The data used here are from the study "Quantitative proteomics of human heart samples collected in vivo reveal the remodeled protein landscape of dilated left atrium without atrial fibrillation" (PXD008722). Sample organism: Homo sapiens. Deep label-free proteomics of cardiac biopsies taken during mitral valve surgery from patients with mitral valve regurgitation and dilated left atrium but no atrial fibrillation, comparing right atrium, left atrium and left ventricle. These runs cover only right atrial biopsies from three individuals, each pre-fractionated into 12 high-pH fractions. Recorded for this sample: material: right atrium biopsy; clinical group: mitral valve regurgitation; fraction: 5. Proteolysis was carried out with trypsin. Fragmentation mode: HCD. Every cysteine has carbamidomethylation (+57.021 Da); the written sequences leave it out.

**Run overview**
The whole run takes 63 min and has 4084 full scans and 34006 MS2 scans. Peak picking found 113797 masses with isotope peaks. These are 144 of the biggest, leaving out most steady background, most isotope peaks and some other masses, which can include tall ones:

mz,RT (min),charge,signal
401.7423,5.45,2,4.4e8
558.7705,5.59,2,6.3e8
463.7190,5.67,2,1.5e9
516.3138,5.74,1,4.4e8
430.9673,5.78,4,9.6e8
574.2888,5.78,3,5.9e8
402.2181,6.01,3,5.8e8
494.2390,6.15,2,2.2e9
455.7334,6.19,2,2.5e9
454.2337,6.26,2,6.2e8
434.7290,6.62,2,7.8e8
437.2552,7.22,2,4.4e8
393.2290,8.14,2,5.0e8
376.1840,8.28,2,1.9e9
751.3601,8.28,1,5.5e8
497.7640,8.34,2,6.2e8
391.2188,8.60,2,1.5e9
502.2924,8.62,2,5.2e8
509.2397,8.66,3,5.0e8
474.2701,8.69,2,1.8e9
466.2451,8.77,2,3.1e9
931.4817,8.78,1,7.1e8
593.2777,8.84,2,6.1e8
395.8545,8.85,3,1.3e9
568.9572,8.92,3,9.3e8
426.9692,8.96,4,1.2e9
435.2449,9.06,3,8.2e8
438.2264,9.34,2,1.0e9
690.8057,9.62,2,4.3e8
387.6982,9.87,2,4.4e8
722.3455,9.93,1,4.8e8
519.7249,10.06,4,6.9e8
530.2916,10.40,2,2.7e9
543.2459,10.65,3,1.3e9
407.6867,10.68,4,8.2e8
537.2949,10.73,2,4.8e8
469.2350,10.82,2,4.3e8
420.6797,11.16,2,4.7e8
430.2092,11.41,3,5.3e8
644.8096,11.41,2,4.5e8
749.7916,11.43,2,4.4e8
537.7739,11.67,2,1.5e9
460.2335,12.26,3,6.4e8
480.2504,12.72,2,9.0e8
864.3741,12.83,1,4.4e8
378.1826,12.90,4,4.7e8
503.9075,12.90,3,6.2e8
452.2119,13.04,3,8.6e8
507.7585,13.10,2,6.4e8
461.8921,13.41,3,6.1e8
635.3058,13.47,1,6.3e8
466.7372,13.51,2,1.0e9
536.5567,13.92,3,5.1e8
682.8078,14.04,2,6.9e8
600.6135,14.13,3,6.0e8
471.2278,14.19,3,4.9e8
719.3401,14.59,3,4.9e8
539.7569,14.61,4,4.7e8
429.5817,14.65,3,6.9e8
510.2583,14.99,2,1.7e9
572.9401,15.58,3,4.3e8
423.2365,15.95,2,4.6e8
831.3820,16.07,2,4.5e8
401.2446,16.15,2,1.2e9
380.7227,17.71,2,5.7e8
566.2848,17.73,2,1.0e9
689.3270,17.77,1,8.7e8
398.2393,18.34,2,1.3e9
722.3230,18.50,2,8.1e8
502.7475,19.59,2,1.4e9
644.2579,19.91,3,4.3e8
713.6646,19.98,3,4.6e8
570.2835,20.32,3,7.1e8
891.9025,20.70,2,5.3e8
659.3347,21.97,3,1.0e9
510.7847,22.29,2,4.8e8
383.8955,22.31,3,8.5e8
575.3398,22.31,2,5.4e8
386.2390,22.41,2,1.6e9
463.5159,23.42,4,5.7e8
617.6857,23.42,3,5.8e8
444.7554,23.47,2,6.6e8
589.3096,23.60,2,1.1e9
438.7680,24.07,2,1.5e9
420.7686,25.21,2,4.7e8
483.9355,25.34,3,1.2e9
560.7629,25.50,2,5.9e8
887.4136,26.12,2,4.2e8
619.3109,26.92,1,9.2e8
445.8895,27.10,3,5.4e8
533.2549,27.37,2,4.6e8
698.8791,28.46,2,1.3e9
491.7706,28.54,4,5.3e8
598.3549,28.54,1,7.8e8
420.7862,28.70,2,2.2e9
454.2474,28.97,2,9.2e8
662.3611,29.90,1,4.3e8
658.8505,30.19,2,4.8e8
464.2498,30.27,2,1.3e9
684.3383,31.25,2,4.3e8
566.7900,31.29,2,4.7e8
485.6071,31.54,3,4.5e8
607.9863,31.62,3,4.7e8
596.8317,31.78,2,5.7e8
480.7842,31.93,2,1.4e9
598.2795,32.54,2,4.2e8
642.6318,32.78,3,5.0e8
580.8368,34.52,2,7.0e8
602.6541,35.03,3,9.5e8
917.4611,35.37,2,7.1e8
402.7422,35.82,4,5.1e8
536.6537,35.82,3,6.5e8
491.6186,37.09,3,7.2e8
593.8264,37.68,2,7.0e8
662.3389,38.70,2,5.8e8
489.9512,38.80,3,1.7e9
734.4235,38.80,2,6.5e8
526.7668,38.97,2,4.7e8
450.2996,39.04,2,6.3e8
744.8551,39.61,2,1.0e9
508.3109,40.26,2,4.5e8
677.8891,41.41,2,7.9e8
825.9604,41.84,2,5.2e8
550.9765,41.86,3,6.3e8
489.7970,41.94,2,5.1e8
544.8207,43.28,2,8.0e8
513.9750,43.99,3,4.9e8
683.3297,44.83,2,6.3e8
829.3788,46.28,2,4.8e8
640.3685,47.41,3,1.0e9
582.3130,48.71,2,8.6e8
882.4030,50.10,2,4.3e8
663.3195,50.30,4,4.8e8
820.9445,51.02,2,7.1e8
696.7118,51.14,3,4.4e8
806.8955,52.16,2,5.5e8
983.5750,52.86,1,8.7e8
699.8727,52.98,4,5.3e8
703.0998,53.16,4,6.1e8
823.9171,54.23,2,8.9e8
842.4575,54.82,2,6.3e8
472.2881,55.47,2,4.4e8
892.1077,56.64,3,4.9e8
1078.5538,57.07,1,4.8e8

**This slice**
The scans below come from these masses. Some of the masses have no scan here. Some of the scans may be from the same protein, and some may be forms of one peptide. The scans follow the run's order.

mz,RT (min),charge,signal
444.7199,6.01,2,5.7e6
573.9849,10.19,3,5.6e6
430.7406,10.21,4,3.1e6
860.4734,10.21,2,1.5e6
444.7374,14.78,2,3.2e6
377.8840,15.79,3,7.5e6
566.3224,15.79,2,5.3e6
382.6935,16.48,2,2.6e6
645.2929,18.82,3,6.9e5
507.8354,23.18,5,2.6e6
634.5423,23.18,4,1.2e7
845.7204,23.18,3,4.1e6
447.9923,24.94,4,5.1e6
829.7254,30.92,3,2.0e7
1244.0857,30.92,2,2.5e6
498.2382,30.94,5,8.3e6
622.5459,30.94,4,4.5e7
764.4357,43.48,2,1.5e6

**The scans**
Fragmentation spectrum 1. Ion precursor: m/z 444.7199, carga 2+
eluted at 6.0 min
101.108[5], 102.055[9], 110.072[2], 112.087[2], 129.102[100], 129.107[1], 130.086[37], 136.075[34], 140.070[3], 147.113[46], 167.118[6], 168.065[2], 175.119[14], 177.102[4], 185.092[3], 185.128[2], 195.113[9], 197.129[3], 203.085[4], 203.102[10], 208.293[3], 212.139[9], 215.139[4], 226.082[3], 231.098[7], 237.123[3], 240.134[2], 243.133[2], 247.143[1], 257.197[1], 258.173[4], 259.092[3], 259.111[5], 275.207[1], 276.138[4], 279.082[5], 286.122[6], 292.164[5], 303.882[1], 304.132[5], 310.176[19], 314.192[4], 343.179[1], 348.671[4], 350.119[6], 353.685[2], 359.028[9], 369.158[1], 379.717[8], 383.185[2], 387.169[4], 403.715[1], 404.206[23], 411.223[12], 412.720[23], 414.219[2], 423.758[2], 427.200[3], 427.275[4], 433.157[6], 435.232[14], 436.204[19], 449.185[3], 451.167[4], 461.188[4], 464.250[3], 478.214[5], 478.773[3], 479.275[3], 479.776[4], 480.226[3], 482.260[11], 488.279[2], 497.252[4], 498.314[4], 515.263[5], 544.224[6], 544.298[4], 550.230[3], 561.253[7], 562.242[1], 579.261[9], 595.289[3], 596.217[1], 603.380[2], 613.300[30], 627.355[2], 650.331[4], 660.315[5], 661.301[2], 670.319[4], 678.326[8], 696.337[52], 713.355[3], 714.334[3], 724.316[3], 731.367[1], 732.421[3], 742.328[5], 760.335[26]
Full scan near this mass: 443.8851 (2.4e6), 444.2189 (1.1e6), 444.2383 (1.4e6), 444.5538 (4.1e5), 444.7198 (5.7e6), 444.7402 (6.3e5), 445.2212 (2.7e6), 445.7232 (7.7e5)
Ions assigned: y1 147.11, y2 310.18, y3 411.22, y4 482.26, y5 613.30, y6 760.34, b2 276.14, b4 478.21, b5 579.26, b6 742.33, y1-18 129.10, y1-17 130.09, y2-18 292.16, y4-18 464.25, y5-18 595.29, y6-64 696.34, b2-64 212.14, b2-17 259.11, b3-64 343.18, b4-64 414.22, b4-17 461.19, b4-17^2 231.10, b5-64 515.26, b5-18 561.25, b6-64 678.33, b6-18 724.32, a1 101.11, a6 714.33, parent-64^2 412.72, parent-17^2 436.20, int(MAT-18) 286.12, int(MAT) 304.13, int(M(+15.99)MA) 350.12, int(M(+15.99)MAT) 451.17, Imm-Y 136.08
Peptide: KM(+15.99)MATYK
Estimated confidence: 0.99
Protein: Succinate dehydrogenase [ubiquinone] iron-sulfur subunit, mitochondrial (SDHB, P21912)

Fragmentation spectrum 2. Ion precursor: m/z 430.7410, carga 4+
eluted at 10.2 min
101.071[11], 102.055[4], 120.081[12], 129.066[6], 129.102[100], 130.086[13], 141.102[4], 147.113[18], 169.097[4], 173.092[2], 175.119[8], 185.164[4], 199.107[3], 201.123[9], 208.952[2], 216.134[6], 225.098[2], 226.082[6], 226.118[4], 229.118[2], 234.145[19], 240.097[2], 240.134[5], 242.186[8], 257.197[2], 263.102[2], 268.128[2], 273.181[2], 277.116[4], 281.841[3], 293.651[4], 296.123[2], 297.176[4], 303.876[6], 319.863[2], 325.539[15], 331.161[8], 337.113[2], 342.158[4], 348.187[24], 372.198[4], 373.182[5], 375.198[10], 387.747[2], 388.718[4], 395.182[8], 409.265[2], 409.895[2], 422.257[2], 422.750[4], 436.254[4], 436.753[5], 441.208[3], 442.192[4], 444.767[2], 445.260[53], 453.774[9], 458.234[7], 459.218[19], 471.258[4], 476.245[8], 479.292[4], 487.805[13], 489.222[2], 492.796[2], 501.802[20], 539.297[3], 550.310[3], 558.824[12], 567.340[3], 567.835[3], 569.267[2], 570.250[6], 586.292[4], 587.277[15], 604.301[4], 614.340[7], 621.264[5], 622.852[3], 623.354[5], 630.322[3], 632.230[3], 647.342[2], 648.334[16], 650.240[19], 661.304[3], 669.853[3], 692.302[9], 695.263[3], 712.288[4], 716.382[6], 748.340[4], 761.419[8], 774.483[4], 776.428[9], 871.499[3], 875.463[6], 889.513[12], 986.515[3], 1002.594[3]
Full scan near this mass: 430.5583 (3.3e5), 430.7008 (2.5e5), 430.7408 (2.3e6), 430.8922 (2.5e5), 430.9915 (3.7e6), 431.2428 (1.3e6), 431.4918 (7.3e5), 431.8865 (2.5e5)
Ions assigned: y1 147.11, y5 648.33, y6 776.43, y6^2 388.72, y7 889.51, y7^2 445.26, y7^3 297.18, y8 1002.59, y8^2 501.80, y1-18 129.10, y1-17 130.09, y2-18 242.19, y5-18 630.32, y7-18 871.50, y7-18^2 436.25, y8-18^2 492.80, Imm-Q 101.07, Imm-E 102.06
Peptide: M(+15.99)AEEKLILKMEQIK
Estimated confidence: 0.90
Protein: Stathmin-2 (STMN2, Q93045)

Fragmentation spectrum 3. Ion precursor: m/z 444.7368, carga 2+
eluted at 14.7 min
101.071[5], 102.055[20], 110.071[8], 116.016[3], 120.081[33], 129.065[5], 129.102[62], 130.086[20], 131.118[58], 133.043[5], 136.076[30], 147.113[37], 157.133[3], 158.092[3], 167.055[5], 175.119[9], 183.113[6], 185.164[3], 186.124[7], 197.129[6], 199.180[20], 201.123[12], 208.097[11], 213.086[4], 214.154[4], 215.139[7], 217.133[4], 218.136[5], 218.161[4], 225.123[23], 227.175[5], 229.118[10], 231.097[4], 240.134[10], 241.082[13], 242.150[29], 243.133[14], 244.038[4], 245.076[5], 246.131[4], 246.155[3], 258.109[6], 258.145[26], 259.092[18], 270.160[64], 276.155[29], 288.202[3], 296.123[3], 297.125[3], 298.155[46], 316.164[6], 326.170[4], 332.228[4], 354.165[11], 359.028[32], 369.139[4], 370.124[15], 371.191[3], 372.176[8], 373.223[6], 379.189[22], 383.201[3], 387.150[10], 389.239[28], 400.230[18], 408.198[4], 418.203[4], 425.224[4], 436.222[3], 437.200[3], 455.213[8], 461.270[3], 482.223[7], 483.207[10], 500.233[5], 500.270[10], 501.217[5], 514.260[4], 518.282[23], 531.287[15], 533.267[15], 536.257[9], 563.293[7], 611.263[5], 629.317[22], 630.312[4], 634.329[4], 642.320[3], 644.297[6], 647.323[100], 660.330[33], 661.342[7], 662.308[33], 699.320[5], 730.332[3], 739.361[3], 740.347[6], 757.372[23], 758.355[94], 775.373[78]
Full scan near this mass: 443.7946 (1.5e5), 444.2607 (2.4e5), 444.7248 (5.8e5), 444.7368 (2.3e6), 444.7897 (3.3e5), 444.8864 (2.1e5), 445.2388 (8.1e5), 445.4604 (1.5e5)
Ions assigned: y1 147.11, y2 276.16, y3 389.24, y4 518.28, y5 647.32, b2 242.15, b3 371.19, b4 500.23, y1-18 129.10, y1-17 130.09, y2-18 258.15, y4-18 500.27, y5-18 629.32, y6-18 757.37, y6-17 758.36, y6-18^2 379.19, b2-17 225.12, b3-17 354.17, b4-18 482.22, b4-17 483.21, a2 214.15, parent-17^2 436.22, int(EL-28) 215.14, int(EE-28) 231.10, int(EE-18) 241.08, int(EL) 243.13, int(QE) 258.11, int(EE) 259.09, int(QEE-18) 369.14, int(EEL) 372.18, int(QEE) 387.15, int(EELE) 501.22, Imm-Q 101.07, Imm-E 102.06
Peptide: LQEELEK
Estimated confidence: 0.90
Alternative assignments: LQEEIEK [0.10]
These differ only by I and L, which have the same mass.
Protein: Ribosome-binding protein 1 (RRBP1, Q9P2E9) (or a close relative)

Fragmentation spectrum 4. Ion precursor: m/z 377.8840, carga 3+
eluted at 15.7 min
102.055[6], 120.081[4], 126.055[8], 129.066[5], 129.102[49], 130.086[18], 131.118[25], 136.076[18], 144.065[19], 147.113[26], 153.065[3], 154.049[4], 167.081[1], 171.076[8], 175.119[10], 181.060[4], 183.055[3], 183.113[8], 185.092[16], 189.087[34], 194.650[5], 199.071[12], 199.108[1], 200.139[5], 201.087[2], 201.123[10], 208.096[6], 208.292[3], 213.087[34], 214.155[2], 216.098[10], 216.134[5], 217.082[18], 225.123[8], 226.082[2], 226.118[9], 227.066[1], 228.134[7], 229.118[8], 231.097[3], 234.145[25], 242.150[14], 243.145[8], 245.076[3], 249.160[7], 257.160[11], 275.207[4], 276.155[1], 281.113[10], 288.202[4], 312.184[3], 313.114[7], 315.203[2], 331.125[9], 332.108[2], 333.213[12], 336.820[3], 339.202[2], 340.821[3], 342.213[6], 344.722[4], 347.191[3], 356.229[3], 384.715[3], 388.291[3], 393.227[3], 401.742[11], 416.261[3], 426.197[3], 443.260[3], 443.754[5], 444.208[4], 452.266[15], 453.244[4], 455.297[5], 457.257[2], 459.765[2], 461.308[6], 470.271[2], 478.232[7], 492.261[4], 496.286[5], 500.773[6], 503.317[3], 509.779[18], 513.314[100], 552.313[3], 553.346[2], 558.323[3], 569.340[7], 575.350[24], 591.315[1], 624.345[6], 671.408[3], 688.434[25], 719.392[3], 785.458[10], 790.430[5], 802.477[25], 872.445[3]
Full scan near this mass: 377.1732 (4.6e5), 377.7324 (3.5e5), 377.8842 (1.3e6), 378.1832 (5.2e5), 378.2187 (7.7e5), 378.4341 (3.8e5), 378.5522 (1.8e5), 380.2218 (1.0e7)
Ions assigned: y1 147.11, y2 234.15, y3 333.21, y4 461.31, y5 575.35, y6 688.43, y6^2 344.72, y7 802.48, y7^2 401.74, y8^2 452.27, y9^2 509.78, b2 229.12, b4 444.21, y1-18 129.10, y1-17 130.09, y2-18 216.13, y3-18 315.20, y5-17 558.32, y6-17 671.41, y7-17 785.46, y7-17^2 393.23, y8-18^2 443.26, y8-17^2 443.75, y9-18^2 500.77, b4-18 426.20, a2 201.12, int(DTN-18) 313.11, int(DTN) 331.13, int(NKV) 342.21, int(LNK) 356.23, int(LNKV) 455.30, int(NLNK) 470.27
Peptide: IDTNLNKVSK
Estimated confidence: 0.99
Protein: Succinate dehydrogenase [ubiquinone] iron-sulfur subunit, mitochondrial (SDHB, P21912)

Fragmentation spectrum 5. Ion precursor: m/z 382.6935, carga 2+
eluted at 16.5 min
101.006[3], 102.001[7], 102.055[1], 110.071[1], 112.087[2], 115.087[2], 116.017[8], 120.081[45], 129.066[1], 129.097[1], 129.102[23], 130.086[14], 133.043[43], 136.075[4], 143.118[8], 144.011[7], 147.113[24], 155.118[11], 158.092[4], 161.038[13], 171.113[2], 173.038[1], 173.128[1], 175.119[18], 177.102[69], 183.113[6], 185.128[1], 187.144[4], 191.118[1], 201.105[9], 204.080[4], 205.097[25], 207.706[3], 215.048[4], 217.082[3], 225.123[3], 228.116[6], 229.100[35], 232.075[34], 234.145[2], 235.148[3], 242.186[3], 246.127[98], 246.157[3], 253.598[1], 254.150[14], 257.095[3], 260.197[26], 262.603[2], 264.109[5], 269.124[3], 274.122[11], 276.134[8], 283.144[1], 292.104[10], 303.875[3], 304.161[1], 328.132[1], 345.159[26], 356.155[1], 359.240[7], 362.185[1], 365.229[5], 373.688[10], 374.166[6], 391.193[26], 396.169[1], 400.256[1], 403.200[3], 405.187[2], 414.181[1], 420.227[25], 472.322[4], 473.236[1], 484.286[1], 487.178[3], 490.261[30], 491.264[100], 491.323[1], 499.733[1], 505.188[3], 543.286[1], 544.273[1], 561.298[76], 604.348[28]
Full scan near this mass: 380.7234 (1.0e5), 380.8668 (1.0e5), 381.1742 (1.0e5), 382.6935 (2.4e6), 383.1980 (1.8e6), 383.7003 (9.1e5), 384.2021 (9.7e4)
Ions assigned: no ion series assigned
Peptide: no peptide assigned

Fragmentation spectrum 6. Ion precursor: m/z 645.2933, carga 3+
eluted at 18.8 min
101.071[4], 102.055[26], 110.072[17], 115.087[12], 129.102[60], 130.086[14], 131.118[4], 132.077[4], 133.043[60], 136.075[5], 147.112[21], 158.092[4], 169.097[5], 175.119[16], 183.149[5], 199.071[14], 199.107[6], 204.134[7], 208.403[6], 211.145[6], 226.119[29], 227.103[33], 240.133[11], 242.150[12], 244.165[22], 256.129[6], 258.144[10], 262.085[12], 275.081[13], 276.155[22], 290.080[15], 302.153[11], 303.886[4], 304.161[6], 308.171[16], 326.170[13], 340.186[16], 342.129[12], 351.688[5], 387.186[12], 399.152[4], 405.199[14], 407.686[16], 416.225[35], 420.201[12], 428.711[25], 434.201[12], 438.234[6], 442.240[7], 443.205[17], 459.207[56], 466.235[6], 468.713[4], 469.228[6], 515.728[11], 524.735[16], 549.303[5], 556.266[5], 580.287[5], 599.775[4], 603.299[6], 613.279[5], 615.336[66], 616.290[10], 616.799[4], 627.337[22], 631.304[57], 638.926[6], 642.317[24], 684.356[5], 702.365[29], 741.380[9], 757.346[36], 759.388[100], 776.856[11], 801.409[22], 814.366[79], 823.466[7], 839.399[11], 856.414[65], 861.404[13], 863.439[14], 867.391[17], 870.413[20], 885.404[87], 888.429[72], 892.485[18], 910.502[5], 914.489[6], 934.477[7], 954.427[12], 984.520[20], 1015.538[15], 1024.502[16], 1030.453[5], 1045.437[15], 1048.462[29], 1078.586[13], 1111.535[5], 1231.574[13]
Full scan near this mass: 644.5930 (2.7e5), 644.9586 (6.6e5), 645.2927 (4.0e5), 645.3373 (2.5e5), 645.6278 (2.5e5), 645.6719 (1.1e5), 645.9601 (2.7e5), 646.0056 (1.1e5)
Ions assigned: y1 147.11, y2 276.16, y3 405.20, y5 615.34, y5^2 308.17, y6 702.37, y6^2 351.69, y7 759.39, y8 888.43, y9 1048.46, y9^2 524.74, b3^2 158.09, b4 416.23, b6 642.32, b7 757.35, b8 814.37, b8^2 407.69, b9 885.40, b9^2 443.21, b10 1045.44, y1-18 129.10, y1-17 130.09, y2-18 258.14, y3-18 387.19, y6-18 684.36, y7-18 741.38, y8-18 870.41, y9-18 1030.45, y9-18^2 515.73, b9-18 867.39, b9-18^2 434.20, int(PL-28) 183.15, int(TP) 199.11, int(PL) 211.15, int(PE) 227.10, int(GTP) 256.13, int(CE-28) 262.09, int(CE) 290.08, int(PLE) 340.19, int(PED) 342.13, int(PEDG) 399.15, int(PLEE) 469.23, Imm-E 102.06, Imm-C(cam) 133.04
Peptide: TRGTPEDGACEGSPLEEK at M+1
Estimated confidence: 0.99
Protein: RNA-binding protein 20 (RBM20, Q5T481)

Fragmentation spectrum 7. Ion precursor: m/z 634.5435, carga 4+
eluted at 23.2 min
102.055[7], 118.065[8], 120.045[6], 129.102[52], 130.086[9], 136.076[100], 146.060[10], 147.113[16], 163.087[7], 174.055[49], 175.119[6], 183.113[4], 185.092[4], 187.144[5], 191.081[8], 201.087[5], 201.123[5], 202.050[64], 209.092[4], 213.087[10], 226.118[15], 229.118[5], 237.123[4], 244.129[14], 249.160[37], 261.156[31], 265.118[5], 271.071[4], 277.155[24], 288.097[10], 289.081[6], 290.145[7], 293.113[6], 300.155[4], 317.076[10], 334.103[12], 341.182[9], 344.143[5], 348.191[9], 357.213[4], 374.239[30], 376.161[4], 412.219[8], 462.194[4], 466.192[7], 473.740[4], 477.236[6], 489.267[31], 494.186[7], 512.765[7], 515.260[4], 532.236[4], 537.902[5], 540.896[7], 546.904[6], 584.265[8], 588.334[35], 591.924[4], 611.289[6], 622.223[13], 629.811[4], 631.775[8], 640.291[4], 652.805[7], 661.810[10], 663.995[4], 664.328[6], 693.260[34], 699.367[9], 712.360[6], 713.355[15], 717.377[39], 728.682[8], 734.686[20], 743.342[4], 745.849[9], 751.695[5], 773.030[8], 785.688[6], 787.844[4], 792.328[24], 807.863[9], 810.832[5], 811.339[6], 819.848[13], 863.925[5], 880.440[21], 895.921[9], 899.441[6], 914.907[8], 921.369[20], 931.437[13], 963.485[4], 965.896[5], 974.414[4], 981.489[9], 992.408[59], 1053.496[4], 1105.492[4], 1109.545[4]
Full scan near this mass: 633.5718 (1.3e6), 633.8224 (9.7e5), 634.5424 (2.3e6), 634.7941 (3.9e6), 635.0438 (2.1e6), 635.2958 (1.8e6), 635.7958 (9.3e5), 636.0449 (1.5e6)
Ions assigned: y1 147.11, y2 261.16, y3 374.24, y4 489.27, y5 588.33, y6 717.38, y7 880.44, y8 981.49, y9 1109.55, y12^2 745.85, y15^2 895.92, y16^2 931.44, y17^3 664.00, y19^3 734.69, y20^3 773.03, b2 334.10, b11^2 640.29, b16^2 974.41, y1-18 129.10, y1-17 130.09, y2-17 244.13, y3-17 357.21, y6-18 699.37, y8-18 963.49, y15-64^2 863.93, y16-64^2 899.44, b11-17^2 631.78, b14-17^2 819.85, b16-17^2 965.90, a1 191.08, int(PDK) 341.18, int(EVD) 344.14, int(PDKA) 412.22, int(PDKAGD) 584.27, Imm-E 102.06, Imm-Y 136.08, y17^3 isotope 664.33
Peptide: W(+31.99)DPDKAGDKPHM(+15.99)QTYEVDLNK
Estimated confidence: 0.90
Protein: Succinate dehydrogenase [ubiquinone] iron-sulfur subunit, mitochondrial (SDHB, P21912)

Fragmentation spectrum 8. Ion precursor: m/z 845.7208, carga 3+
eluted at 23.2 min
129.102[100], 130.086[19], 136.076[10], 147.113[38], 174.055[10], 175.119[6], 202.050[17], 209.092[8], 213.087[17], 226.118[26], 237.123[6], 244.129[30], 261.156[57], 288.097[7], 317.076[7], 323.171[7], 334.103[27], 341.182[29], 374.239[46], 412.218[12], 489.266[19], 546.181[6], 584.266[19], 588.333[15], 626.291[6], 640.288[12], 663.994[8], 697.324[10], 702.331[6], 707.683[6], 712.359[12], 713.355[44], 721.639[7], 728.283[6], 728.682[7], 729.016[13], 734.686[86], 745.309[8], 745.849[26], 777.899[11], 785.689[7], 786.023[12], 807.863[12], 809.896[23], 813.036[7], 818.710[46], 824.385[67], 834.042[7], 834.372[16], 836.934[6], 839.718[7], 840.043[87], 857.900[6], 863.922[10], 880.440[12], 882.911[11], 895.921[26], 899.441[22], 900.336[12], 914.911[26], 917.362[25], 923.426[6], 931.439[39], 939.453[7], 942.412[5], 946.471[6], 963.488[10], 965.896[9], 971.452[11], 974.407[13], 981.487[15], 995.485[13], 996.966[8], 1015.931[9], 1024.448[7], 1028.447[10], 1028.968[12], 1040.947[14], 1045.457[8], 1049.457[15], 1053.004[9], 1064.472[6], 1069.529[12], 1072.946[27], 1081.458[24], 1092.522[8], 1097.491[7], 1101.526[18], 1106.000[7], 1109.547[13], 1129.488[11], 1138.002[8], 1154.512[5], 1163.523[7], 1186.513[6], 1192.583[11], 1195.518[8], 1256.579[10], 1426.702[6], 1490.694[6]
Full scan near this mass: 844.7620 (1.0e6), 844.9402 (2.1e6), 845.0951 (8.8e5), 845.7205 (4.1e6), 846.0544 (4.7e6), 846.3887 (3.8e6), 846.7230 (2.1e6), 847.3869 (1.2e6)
The same neutral mass as scan 7, in a different charge state and at about the same time. Recurring here: that scan's y5, y7, y8, y9, y12^2, y15^2, y16^2 and y19^3.
Ions assigned: y1 147.11, y2 261.16, y3 374.24, y4 489.27, y5 588.33, y7 880.44, y8 981.49, y9 1109.55, y10 1256.58, y11^2 697.32, y12 1490.69, y12^2 745.85, y13^2 809.90, y15^2 895.92, y16^2 931.44, y17^2 995.49, y18^2 1053.00, y18^3 702.33, y19^2 1101.53, y19^3 734.69, b2 334.10, b4 546.18, b6 745.31, b8 917.36, b9 1045.46, b11^2 640.29, b16^2 974.41, b18^2 1081.46, b19^2 1138.00, y1-18 129.10, y1-17 130.09, y2-17 244.13, y9-17 1092.52, y10-64 1192.58, y12-64 1426.70, y13-64^2 777.90, y15-64^2 863.92, y16-64^2 899.44, y17-64^2 963.49, y19-64^2 1069.53, b6-17 728.28, b8-17 900.34, b16-17^2 965.90, b18-17^2 1072.95, b19-17^2 1129.49, b20-17^2 1186.51, parent-64^3 824.39, parent-18^3 839.72, parent-17^3 840.04, int(DP) 213.09, int(PDK) 341.18, int(PDKA) 412.22, int(PDKAGD) 584.27, Imm-Y 136.08
Peptide: W(+31.99)DPDKAGDKPHM(+15.99)QTYEVDLNK
Estimated confidence: 0.90
Protein: Succinate dehydrogenase [ubiquinone] iron-sulfur subunit, mitochondrial (SDHB, P21912)

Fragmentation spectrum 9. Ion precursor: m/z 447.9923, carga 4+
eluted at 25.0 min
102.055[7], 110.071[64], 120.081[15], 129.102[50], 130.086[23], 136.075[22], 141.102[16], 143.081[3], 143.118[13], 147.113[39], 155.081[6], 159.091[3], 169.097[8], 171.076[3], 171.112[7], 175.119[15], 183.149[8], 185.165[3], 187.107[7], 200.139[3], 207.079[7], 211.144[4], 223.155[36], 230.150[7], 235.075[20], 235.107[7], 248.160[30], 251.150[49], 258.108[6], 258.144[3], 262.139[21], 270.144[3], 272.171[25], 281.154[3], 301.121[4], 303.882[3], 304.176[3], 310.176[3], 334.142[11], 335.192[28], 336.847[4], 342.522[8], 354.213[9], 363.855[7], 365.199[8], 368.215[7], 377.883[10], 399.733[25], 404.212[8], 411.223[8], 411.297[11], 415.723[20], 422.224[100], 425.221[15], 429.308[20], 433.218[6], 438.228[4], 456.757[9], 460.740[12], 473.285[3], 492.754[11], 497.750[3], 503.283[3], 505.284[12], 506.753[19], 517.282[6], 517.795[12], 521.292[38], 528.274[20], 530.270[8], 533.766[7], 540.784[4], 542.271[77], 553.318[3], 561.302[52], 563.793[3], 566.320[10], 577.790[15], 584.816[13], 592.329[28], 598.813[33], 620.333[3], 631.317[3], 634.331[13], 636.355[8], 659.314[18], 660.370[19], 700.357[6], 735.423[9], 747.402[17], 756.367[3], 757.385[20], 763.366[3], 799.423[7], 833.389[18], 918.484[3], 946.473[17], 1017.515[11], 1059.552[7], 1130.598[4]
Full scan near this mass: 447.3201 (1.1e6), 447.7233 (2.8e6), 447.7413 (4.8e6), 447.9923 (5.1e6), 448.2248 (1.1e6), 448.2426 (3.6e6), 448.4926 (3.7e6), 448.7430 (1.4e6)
Ions assigned: y1 147.11, y2 248.16, y3 335.19, y4 422.22, y5 521.29, y6 592.33, b2 251.15, b7^2 425.22, b8^2 506.75, b9^2 542.27, b10^2 598.81, b11^2 634.33, y1-18 129.10, y1-17 130.09, y2-18 230.15, y4-18 404.21, y5-18 503.28, b8-18^2 497.75, a2 223.16, int(AV-28) 143.12, int(VS-18) 169.10, int(AV) 171.11, int(VS) 187.11, int(AY) 235.11, int(AVS) 258.14, Imm-H 110.07, Imm-F 120.08, Imm-Y 136.08
Peptide: HLFKDHAYALAVSSTK at M+1
Estimated confidence: 0.99
Protein: 3-oxoacyl-[acyl-carrier-protein] synthase, mitochondrial (OXSM, Q9NWU1)

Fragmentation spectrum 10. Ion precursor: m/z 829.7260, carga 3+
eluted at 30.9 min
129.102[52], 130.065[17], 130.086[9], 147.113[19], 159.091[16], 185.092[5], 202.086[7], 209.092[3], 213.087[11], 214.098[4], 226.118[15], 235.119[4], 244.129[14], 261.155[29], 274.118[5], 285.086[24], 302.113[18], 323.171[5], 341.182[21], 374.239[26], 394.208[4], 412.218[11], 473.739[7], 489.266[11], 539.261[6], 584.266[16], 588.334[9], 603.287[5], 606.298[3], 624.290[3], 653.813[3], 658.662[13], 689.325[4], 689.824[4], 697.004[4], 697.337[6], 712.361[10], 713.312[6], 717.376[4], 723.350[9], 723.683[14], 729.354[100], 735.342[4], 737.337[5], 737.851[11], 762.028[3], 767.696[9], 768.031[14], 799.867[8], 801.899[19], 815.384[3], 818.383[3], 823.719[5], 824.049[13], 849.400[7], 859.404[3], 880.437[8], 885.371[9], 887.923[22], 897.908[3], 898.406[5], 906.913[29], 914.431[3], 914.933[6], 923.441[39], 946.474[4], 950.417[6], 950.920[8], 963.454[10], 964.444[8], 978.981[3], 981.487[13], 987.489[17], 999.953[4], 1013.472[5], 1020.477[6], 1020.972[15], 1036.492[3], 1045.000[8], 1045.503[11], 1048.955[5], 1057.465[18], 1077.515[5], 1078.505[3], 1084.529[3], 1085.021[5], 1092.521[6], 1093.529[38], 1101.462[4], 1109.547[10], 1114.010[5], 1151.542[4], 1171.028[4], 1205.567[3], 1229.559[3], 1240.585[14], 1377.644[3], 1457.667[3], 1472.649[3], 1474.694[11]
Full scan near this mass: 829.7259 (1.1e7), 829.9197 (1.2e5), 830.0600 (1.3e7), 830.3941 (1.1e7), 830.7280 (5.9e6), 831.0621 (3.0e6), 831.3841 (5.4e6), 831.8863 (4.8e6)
Compared with scan 8, this peptide measures about 47.98 Da lighter. Recurring here: scan 8's y1, y2, y3, y4, y5, y7, y8 and y9. Moved by the same mass, divided by the ion's charge: that scan's b16^2 to 950.42, b18^2 to 1057.47, b19^2 to 1114.01.
Ions assigned: y1 147.11, y2 261.16, y3 374.24, y4 489.27, y5 588.33, y6 717.38, y7 880.44, y8 981.49, y9 1109.55, y10 1240.59, y11 1377.64, y11^2 689.33, y12 1474.69, y12^2 737.85, y13^2 801.90, y15^2 887.92, y16^2 923.44, y17^2 987.49, y18^2 1045.00, y18^3 697.00, y19^2 1093.53, y19^3 729.35, y20^3 767.70, b2 302.11, b8 885.37, b9 1013.47, b11^2 624.29, b16^2 950.42, b17^2 999.95, b18^2 1057.47, b19^2 1114.01, b20^2 1171.03, y1-18 129.10, y1-17 130.09, y2-17 244.13, y12-17 1457.67, y16-18^2 914.43, y16-17^2 914.93, y17-17^2 978.98, y18-17^2 1036.49, y19-18^2 1084.53, y19-17^2 1085.02, b11-18 1229.56, b18-17^2 1048.96, a2 274.12, parent-18^3 823.72, parent-17^3 824.05, int(DP-28) 185.09, int(DP) 213.09, int(PH) 235.12, int(PDK) 341.18, int(PDKA) 412.22, int(PDKAGD) 584.27, Imm-W 159.09, y11^2 isotope 689.82, y18^3 isotope 697.34, y20^3 isotope 768.03, b16^2 isotope 950.92, y18^2 isotope 1045.50
Peptide: WDPDKAGDKPHMQTYEVDLNK
Estimated confidence: 0.99
Protein: Succinate dehydrogenase [ubiquinone] iron-sulfur subunit, mitochondrial (SDHB, P21912)

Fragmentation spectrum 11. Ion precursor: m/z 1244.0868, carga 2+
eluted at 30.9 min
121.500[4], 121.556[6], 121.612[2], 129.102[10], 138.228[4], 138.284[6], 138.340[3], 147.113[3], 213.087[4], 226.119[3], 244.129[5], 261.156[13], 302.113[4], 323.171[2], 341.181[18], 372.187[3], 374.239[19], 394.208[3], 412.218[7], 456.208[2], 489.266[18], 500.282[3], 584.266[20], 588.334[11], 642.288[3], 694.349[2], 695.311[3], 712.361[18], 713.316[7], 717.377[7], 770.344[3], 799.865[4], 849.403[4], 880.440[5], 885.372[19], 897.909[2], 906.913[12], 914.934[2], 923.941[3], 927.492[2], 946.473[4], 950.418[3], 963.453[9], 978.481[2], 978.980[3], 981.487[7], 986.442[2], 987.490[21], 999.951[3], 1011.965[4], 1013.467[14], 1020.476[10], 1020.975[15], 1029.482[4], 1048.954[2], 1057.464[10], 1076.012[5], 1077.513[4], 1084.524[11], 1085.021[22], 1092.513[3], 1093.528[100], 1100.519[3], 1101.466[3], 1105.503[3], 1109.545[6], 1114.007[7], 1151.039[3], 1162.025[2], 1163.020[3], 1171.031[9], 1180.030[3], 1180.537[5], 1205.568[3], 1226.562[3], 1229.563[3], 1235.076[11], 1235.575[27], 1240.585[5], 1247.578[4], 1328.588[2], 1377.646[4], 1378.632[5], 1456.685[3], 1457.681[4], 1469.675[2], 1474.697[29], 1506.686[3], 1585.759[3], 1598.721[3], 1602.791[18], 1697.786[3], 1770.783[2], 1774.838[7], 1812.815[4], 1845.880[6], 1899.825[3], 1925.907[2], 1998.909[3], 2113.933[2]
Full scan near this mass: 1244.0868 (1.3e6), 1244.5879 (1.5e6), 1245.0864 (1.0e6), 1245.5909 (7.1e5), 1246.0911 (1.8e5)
Same neutral mass as scan 10, in a different charge state and at about the same time. Recurring here: that scan's y7, y8, y9, y10, y11, y12, y17^2 and y19^2.
Ions assigned: y1 147.11, y2 261.16, y3 374.24, y4 489.27, y5 588.33, y6 717.38, y7 880.44, y8 981.49, y9 1109.55, y10 1240.59, y11 1377.65, y12 1474.70, y13 1602.79, y15 1774.84, y16 1845.88, y17^2 987.49, y19^2 1093.53, y20^2 1151.04, b2 302.11, b5 642.29, b7 770.34, b8 885.37, b9 1013.47, b11 1247.58, b13 1506.69, b15 1770.78, b16 1899.83, b16^2 950.42, b17 1998.91, b17^2 999.95, b18 2113.93, b18^2 1057.46, b19^2 1114.01, b20^2 1171.03, y1-18 129.10, y2-17 244.13, y12-18 1456.69, y12-17 1457.68, y13-17 1585.76, y16-17^2 914.93, y17-18^2 978.48, y17-17^2 978.98, y19-18^2 1084.52, y19-17^2 1085.02, b6-18 695.31, b10-18 1092.51, b11-18 1229.56, b18-17^2 1048.95, b19-17^2 1105.50, b20-18^2 1162.03, parent-18^2 1235.08, parent-17^2 1235.58, int(DP) 213.09, int(PDK) 341.18, int(DKAG) 372.19, int(PDKA) 412.22, int(DPDK) 456.21, int(PDKAGD) 584.27
Peptide: WDPDKAGDKPHMQTYEVDLNK
Estimated confidence: 0.99
Protein: Succinate dehydrogenase [ubiquinone] iron-sulfur subunit, mitochondrial (SDHB, P21912)

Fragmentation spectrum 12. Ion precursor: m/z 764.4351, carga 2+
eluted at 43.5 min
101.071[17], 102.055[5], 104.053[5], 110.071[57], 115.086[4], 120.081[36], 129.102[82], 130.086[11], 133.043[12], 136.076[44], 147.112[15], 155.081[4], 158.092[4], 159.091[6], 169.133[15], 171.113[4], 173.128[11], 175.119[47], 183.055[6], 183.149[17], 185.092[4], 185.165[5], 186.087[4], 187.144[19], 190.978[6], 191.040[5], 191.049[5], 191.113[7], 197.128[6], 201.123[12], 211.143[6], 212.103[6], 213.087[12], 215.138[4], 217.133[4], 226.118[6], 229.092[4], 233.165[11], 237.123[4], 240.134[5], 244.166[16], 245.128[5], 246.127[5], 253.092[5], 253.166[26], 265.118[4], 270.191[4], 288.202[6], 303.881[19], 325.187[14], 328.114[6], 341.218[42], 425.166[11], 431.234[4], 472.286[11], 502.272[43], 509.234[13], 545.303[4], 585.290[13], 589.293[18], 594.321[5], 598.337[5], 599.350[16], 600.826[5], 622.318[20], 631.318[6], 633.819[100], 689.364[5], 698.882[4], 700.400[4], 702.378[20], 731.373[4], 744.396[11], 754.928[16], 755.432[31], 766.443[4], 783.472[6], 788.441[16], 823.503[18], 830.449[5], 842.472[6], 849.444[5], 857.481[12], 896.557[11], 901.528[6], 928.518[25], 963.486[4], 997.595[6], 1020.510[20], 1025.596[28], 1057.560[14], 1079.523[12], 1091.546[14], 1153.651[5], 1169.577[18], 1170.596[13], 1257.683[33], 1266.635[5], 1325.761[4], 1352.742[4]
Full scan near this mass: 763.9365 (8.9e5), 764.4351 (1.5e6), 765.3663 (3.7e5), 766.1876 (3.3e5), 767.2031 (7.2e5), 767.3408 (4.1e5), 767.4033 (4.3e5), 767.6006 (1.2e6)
Ions assigned: y1 175.12, y4 431.23, y5 502.27, y6 631.32, y7 744.40, y8 857.48, y9 928.52, y10 1057.56, y12 1257.68, b2 270.19, b5 599.35, b7 783.47, b8 896.56, b9 1025.60, b11 1153.65, b13 1352.74, y1-17 158.09, y13-17^2 698.88, b2-17 253.17, b7-17 766.44, a9 997.60, parent-18^2 754.93, parent-17^2 755.43, Imm-Q 101.07, Imm-E 102.06
Peptide: IRSIEALLEAGQAR at M+1
Estimated confidence: 0.99
Protein: Ribosome-binding protein 1 (RRBP1, Q9P2E9)

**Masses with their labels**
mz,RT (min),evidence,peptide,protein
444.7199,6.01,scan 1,KM(+15.99)MATYK,SDHB
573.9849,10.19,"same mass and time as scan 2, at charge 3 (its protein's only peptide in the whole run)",M(+15.99)AEEKLILKMEQIK,STMN2 (rests on one peptide)
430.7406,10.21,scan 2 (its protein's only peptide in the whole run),M(+15.99)AEEKLILKMEQIK,STMN2 (rests on one peptide)
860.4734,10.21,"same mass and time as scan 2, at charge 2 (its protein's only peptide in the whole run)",M(+15.99)AEEKLILKMEQIK,STMN2 (rests on one peptide)
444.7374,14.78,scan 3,LQEELEK,RRBP1 (or a close relative)
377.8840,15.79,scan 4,IDTNLNKVSK,SDHB
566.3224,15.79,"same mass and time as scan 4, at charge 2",IDTNLNKVSK,SDHB
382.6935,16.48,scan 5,no label,-
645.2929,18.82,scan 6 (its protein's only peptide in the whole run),TRGTPEDGACEGSPLEEK at M+1,RBM20 (rests on one peptide)
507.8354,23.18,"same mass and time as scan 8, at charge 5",W(+31.99)DPDKAGDKPHM(+15.99)QTYEVDLNK,SDHB
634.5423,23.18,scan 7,W(+31.99)DPDKAGDKPHM(+15.99)QTYEVDLNK,SDHB
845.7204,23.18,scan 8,W(+31.99)DPDKAGDKPHM(+15.99)QTYEVDLNK,SDHB
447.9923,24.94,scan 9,HLFKDHAYALAVSSTK at M+1,OXSM
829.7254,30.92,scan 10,WDPDKAGDKPHMQTYEVDLNK,SDHB
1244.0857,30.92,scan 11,WDPDKAGDKPHMQTYEVDLNK,SDHB
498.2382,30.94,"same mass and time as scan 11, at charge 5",WDPDKAGDKPHMQTYEVDLNK,SDHB
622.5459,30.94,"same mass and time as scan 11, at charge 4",WDPDKAGDKPHMQTYEVDLNK,SDHB
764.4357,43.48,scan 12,IRSIEALLEAGQAR at M+1,RRBP1

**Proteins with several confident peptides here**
- Scans 1, 4, 7, 8, 10 and 11: 3 peptides of Succinate dehydrogenase [ubiquinone] iron-sulfur subunit, mitochondrial (SDHB, P21912). These scans cover residues 47-67, 117-126 and 268-274 of its 280 residues.
- Scans 3 and 12: 2 peptides of Ribosome-binding protein 1 (RRBP1, Q9P2E9). These scans cover residues 957-970 and 1325-1331 of its 1410 residues. 1 of the peptides could also come from a close relative.